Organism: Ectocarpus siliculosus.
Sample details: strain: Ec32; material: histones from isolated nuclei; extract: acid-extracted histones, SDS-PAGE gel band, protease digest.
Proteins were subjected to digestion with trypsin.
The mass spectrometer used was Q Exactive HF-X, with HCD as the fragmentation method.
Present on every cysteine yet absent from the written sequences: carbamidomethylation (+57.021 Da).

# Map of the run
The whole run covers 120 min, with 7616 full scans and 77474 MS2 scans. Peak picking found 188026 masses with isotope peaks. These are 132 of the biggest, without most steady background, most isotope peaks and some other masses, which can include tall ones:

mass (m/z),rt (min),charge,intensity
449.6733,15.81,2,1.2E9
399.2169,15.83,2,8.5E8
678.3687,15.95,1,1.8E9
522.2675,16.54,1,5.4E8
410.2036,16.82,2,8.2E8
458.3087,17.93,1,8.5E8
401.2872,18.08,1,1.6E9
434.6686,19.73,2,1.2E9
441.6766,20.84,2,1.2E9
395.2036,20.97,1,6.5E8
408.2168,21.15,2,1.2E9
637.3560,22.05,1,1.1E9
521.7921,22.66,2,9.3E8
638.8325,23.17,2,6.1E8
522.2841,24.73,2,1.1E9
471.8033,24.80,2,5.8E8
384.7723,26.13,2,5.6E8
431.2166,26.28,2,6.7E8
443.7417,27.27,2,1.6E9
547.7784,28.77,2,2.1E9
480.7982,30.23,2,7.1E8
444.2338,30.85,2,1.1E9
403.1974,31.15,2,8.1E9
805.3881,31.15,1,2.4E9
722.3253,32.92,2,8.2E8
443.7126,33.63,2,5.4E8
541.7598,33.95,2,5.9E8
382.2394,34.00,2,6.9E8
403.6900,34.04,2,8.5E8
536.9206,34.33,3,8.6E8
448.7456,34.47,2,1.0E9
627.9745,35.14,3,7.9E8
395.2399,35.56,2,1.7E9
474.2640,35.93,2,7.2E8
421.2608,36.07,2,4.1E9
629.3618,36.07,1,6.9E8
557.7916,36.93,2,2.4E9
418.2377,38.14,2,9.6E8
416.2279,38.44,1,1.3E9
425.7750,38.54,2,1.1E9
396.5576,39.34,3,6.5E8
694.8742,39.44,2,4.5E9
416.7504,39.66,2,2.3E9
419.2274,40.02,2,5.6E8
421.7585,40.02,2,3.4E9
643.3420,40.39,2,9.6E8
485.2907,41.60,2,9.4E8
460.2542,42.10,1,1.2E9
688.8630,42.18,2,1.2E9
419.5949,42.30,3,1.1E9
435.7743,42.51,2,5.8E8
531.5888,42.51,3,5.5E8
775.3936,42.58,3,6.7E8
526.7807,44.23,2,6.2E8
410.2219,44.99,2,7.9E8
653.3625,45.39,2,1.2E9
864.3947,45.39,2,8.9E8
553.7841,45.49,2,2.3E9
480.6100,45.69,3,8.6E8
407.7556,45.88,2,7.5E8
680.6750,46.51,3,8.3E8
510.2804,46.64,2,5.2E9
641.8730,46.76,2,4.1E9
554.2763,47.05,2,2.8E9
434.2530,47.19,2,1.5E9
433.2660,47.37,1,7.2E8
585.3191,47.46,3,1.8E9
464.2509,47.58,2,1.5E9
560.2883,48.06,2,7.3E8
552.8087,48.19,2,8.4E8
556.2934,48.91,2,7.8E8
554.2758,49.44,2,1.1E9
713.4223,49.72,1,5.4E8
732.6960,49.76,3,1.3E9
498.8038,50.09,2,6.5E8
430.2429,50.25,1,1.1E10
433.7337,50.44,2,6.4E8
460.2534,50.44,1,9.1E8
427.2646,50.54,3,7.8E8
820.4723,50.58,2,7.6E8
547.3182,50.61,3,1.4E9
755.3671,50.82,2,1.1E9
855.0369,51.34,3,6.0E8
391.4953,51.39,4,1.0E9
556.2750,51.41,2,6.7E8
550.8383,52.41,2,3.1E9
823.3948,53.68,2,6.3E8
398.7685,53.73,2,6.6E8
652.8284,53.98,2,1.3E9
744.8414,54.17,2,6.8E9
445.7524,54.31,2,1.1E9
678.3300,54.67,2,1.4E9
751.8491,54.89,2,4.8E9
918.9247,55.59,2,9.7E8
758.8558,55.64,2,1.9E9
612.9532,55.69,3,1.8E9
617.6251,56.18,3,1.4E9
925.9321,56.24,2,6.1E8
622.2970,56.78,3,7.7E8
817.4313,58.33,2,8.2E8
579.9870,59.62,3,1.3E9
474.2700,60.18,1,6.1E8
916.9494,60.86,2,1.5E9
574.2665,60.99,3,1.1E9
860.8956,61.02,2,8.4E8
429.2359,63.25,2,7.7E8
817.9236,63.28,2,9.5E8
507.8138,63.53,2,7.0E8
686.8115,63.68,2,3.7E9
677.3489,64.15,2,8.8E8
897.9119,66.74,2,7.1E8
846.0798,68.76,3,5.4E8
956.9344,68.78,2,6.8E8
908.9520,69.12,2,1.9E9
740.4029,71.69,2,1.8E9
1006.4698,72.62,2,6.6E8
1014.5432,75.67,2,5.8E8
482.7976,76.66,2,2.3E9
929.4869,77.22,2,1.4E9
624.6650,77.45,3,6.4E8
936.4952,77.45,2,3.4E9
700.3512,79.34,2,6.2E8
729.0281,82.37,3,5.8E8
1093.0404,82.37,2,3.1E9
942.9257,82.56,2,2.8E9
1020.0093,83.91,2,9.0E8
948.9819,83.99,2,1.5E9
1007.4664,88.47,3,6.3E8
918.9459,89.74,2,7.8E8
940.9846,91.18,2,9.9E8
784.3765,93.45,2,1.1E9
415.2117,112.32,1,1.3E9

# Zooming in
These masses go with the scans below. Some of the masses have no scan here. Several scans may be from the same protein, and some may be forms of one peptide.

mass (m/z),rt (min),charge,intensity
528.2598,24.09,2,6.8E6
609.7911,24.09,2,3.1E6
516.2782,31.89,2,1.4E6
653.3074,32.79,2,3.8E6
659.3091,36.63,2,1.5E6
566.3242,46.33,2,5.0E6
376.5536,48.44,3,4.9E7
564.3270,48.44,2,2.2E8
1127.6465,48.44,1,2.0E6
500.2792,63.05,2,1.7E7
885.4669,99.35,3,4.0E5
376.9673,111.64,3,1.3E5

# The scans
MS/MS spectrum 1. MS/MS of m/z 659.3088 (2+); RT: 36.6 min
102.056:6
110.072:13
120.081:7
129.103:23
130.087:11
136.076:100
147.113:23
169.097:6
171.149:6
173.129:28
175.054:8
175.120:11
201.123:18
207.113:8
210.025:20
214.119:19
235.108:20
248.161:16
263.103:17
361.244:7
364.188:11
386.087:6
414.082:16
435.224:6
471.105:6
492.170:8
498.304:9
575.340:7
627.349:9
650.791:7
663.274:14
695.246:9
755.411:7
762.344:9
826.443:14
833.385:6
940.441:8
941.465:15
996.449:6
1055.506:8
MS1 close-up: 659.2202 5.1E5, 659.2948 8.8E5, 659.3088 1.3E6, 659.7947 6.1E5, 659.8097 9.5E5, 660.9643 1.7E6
Best match: [+27.9949]-AYNDAQEHLTK, 80%
Protein: Extrinsic protein in photosystem II (Esi_0099_0089, D8LUC2), if the peptide is right
Fragment annotation: y1+ (147.113); y2+ (248.161); y3+ (361.244); y4+ (498.304); y5+ (627.349); y6+ (755.411); y7+ (826.443); y8+ (941.465); y9+ (1055.506); b2+ (263.103); b4+ (492.170); y1-H2O+ (129.103); y1-NH3+ (130.087); a2+ (235.108); precursor-NH3++ (650.791); imm(E) (102.056); imm(H) (110.072); imm(Y) (136.076)

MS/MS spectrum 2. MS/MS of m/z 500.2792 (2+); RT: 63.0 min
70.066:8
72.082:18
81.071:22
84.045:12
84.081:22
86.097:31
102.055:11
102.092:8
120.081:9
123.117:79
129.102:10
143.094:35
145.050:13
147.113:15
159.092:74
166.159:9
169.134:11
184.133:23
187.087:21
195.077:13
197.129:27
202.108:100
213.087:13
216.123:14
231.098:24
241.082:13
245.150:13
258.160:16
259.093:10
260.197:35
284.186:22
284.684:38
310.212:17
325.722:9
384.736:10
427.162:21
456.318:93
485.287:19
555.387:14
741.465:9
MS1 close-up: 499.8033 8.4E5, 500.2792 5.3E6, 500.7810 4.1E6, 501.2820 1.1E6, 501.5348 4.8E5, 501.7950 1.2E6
Best match: EEWVPVLK, 99%
Protein: Ferredoxin component (Esi_0059_0038, D8LQ48)
Fragment annotation: y1+ (147.113); y2+ (260.197); y4+ (456.318); y5+ (555.387); y6+ (741.465); b2+ (259.093); y1-H2O+ (129.102); b2-H2O+ (241.082); b3-H2O+ (427.162); a1+ (102.055); a2+ (231.098); PVL internal (310.212); imm(P) (70.066); imm(V) (72.082); imm(E-H2O) (84.045); imm(K-NH3) (84.081); imm(L/I) (86.097); imm(W) (159.092)

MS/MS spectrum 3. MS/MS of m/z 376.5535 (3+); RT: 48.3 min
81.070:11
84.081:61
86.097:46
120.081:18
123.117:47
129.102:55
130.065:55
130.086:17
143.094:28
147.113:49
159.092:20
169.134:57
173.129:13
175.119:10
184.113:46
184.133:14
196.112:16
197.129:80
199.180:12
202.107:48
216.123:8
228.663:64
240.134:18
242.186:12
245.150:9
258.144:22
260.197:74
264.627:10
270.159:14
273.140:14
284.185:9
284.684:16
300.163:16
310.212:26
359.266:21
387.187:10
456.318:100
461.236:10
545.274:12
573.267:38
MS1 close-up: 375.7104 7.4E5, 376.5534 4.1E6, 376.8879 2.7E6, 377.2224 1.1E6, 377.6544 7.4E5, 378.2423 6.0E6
Against scan 2, this peptide measures about 128.09 Da heavier. The peaks in common include scan 2's y1+, y2+ and y4+. Shifted by that mass: that scan's b2+ to 387.187 (b3+ here).
Best match: KEEWVPVLK, 99%
Protein: Ferredoxin component (Esi_0059_0038, D8LQ48)
Fragment annotation: y1+ (147.113); y2+ (260.197); y3+ (359.266); y4+ (456.318); y4++ (228.663); b2+ (258.144); b3+ (387.187); b4+ (573.267); y1-H2O+ (129.102); y1-NH3+ (130.086); y2-H2O+ (242.186); b2-H2O+ (240.134); a4+ (545.274); PVL internal (310.212); imm(K-NH3) (84.081); imm(L/I) (86.097); imm(W) (159.092)

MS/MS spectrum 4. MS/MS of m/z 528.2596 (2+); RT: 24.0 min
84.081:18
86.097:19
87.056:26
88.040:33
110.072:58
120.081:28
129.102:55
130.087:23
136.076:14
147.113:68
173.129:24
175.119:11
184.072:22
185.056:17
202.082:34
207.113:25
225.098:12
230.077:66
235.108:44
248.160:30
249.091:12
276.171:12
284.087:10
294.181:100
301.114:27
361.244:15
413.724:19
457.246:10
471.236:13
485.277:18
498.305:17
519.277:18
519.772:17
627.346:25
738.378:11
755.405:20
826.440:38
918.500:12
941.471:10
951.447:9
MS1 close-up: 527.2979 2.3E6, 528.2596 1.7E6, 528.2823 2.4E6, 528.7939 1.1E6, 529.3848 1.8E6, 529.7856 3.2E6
Best match: NDAQEHLTK, 99%
Protein: Extrinsic protein in photosystem II (Esi_0099_0089, D8LUC2)
Fragment annotation: y1+ (147.113); y2+ (248.160); y3+ (361.244); y4+ (498.305); y5+ (627.346); y6+ (755.405); y7+ (826.440); y7++ (413.724); y8+ (941.471); y8++ (471.236); b2+ (230.077); b3+ (301.114); y1-H2O+ (129.102); y1-NH3+ (130.087); y6-NH3+ (738.378); b3-NH3+ (284.087); a1+ (87.056); a2+ (202.082); imm(K-NH3) (84.081); imm(L/I) (86.097); imm(D) (88.040); imm(H) (110.072)

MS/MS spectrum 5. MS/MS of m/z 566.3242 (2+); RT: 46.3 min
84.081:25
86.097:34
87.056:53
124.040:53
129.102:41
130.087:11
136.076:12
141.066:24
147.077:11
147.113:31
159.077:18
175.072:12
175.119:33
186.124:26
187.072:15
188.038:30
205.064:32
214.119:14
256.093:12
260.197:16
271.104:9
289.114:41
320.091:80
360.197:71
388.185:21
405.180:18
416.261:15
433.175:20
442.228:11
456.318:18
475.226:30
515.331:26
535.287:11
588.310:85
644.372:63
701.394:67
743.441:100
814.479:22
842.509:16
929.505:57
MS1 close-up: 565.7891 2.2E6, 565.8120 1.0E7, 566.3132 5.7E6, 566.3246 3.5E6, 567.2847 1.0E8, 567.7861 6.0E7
Best match: KEEW[+3.9949]VPVLK, 20% / KCATRVIQR, 10%
The fragments do not clearly separate these candidates.
Protein: Ferredoxin component (Esi_0059_0038, D8LQ48), if the peptide is right
Fragment annotation, taking the likeliest candidate: y1+ (147.113); y2+ (260.197); y4+ (456.318); y1-H2O+ (129.102); y1-NH3+ (130.087); imm(K-NH3) (84.081); imm(L/I) (86.097)

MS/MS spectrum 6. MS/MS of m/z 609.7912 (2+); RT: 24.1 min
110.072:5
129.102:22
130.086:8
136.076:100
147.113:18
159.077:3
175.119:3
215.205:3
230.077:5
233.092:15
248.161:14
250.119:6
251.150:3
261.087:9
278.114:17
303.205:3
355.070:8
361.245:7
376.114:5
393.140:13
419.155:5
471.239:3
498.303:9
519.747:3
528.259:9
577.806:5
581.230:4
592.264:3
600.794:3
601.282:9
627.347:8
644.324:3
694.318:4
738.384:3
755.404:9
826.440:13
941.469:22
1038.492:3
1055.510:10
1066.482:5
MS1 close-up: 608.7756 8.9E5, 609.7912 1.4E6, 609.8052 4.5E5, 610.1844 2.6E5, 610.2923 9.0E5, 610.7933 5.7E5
Relative to scan 4, this peptide measures about 163.06 Da heavier. The two peak together, so the shorter may have broken off the longer in the ion source. Shared peaks include scan 4's y2+, y3+, y4+, y5+, y6+, y7+, y8+ and y8++. Shifted by that mass: that scan's b2+ to 393.140 (b3+ here).
Best match: YNDAQEHLTK, 99%
Protein: Extrinsic protein in photosystem II (Esi_0099_0089, D8LUC2)
Fragment annotation: y1+ (147.113); y2+ (248.161); y3+ (361.245); y4+ (498.303); y5+ (627.347); y6+ (755.404); y7+ (826.440); y8+ (941.469); y8++ (471.239); y9+ (1055.510); y9++ (528.259); b2+ (278.114); b3+ (393.140); y1-H2O+ (129.102); y1-NH3+ (130.086); y6-NH3+ (738.384); y9-NH3+ (1038.492); y9-NH3++ (519.747); b2-NH3+ (261.087); b3-NH3+ (376.114); a2+ (250.119); precursor-NH3++ (601.282); ND internal (230.077); HL internal (251.150); imm(H) (110.072); imm(Y) (136.076)

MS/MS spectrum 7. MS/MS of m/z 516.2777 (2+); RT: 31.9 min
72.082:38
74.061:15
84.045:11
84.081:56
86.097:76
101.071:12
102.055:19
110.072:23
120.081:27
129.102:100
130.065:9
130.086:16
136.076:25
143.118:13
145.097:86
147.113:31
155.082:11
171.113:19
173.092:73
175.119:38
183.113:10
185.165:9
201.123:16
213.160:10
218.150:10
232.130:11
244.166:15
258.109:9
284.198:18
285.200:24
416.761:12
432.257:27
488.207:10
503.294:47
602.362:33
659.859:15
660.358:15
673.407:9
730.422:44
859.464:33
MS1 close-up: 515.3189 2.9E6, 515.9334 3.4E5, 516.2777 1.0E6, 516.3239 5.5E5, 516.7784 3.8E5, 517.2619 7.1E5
Best match: TAEGAVAGSLR, 99%
Protein: Carrier domain-containing protein (Esi_0000_0470, D8LBI2)
Fragment annotation: y1+ (175.119); y4+ (432.257); y5+ (503.294); y6+ (602.362); y7+ (673.407); y8+ (730.422); y9+ (859.464); b2+ (173.092); b2-H2O+ (155.082); a1+ (74.061); a2+ (145.097); AV-CO internal (143.118); AV internal (171.113); SL-H2O internal (183.113); SL internal (201.123); AEG internal (258.109); imm(V) (72.082); imm(E-H2O) (84.045); imm(L/I) (86.097); imm(E) (102.055)

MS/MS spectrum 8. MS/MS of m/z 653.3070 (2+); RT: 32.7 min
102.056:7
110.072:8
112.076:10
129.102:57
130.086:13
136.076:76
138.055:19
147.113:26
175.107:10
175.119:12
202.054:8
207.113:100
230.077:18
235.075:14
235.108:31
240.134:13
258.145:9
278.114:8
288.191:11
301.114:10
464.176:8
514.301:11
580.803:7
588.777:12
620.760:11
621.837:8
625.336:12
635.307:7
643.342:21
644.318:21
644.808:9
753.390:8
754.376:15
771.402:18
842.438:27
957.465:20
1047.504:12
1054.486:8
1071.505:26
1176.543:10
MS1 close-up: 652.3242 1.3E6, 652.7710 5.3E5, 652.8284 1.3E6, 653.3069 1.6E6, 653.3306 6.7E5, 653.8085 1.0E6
Best match: AYNDAQEH[+15.9949]LTK, 70%
Protein: Extrinsic protein in photosystem II (Esi_0099_0089, D8LUC2), if the peptide is right
Fragment annotation: y1+ (147.113); y4+ (514.301); y5+ (643.342); y6+ (771.402); y7+ (842.438); y8+ (957.465); y9+ (1071.505); b2+ (235.108); b4+ (464.176); y1-H2O+ (129.102); y1-NH3+ (130.086); y5-H2O+ (625.336); y6-H2O+ (753.390); y6-NH3+ (754.376); y9-NH3+ (1054.486); a2+ (207.113); ND internal (230.077); YN internal (278.114); NDA internal (301.114); imm(E) (102.056); imm(H) (110.072); imm(Y) (136.076)

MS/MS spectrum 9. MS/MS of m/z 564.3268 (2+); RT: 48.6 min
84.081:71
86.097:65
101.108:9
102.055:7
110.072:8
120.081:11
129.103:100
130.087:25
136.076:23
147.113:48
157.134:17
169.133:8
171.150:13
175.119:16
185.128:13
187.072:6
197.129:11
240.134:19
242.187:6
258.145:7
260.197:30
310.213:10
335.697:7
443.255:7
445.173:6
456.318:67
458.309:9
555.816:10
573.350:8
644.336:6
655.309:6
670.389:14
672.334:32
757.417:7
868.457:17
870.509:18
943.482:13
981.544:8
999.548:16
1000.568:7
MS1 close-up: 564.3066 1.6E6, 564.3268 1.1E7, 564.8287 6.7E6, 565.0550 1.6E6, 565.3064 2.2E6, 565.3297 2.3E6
The same neutral mass as scan 3, at another charge and at about the same time. Recurring here: that scan's b2+, y1+, y2+ and y4+.
Best match: KEEWVPVLK, 99%
Protein: Ferredoxin component (Esi_0059_0038, D8LQ48)
Fragment annotation: y1+ (147.113); y2+ (260.197); y4+ (456.318); y7+ (870.509); y8+ (999.548); b2+ (258.145); b5+ (672.334); b7+ (868.457); b8+ (981.544); y1-H2O+ (129.103); y1-NH3+ (130.087); y2-H2O+ (242.187); b2-H2O+ (240.134); b5-NH3+ (655.309); a1+ (101.108); a5+ (644.336); precursor-NH3++ (555.816); VP-CO internal (169.133); VP internal (197.129); PVL internal (310.213); EEW internal (445.173); imm(K-NH3) (84.081); imm(L/I) (86.097); imm(E) (102.055)

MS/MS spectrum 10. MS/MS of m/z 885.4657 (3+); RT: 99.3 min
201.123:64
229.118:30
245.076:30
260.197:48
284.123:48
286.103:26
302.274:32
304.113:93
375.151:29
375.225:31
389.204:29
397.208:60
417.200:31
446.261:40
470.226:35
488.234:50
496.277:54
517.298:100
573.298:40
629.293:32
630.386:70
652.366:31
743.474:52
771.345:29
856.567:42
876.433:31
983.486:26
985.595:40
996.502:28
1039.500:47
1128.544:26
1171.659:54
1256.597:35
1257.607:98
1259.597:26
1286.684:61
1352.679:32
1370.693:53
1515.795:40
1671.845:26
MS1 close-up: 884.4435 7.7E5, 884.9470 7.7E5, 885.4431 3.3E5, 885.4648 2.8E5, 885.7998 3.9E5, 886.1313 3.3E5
Best match: TSDIAPGELVGVTQDGQ[+0.9840]ELLIAADLK, 95%
Protein: Ferredoxin component (Esi_0059_0038, D8LQ48)
Fragment annotation: y2+ (260.197); y3+ (375.225); y4+ (446.261); y5+ (517.298); y6+ (630.386); y7+ (743.474); y9+ (985.595); y11+ (1171.659); y12+ (1286.684); y14+ (1515.795); b3+ (304.113); b4+ (417.200); b5+ (488.234); b8+ (771.345); b3-H2O+ (286.103); b5-H2O+ (470.226); a4+ (389.204); VT internal (201.123); DI internal (229.118); PGE internal (284.123); DIAP internal (397.208); PGELV internal (496.277)

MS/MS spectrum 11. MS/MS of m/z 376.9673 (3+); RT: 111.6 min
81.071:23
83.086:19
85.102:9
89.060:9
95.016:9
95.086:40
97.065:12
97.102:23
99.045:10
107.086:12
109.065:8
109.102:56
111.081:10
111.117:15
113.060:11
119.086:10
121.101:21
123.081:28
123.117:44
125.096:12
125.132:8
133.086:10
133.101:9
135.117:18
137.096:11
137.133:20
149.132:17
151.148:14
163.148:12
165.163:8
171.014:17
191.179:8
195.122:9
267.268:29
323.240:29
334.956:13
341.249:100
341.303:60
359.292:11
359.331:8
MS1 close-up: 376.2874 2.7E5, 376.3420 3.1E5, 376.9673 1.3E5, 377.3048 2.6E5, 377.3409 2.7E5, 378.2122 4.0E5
Best match: no confident match

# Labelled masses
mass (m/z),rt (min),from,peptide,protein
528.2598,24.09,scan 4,NDAQEHLTK,Extrinsic protein in photosystem II (D8LUC2)
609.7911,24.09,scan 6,YNDAQEHLTK,Extrinsic protein in photosystem II (D8LUC2)
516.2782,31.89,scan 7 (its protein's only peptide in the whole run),TAEGAVAGSLR,Carrier domain-containing protein (D8LBI2) (rests on one peptide)
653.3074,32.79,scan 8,AYNDAQEH[+15.9949]LTK (uncertain),"Extrinsic protein in photosystem II (D8LUC2), if the peptide is right"
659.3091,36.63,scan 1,[+27.9949]-AYNDAQEHLTK (uncertain),"Extrinsic protein in photosystem II (D8LUC2), if the peptide is right"
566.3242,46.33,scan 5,KEEW[+3.9949]VPVLK (only a guess),"Ferredoxin component (D8LQ48), if the peptide is right"
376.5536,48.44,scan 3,KEEWVPVLK,Ferredoxin component (D8LQ48)
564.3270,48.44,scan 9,KEEWVPVLK,Ferredoxin component (D8LQ48)
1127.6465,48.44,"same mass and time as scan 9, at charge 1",KEEWVPVLK,Ferredoxin component (D8LQ48)
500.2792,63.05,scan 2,EEWVPVLK,Ferredoxin component (D8LQ48)
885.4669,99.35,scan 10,TSDIAPGELVGVTQDGQ[+0.9840]ELLIAADLK,Ferredoxin component (D8LQ48)
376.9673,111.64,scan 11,no label,-

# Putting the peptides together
- Scans 2, 3, 9 and 10: 3 peptides of Ferredoxin component (Esi_0059_0038, D8LQ48). These scans cover residues 47-81 of its 194 residues. Scan 5 may belong here too.
- Scans 4 and 6: 2 peptides of Extrinsic protein in photosystem II (Esi_0099_0089, D8LUC2). These scans cover residues 199-208 of its 213 residues. Scans 1 and 8 may belong here too.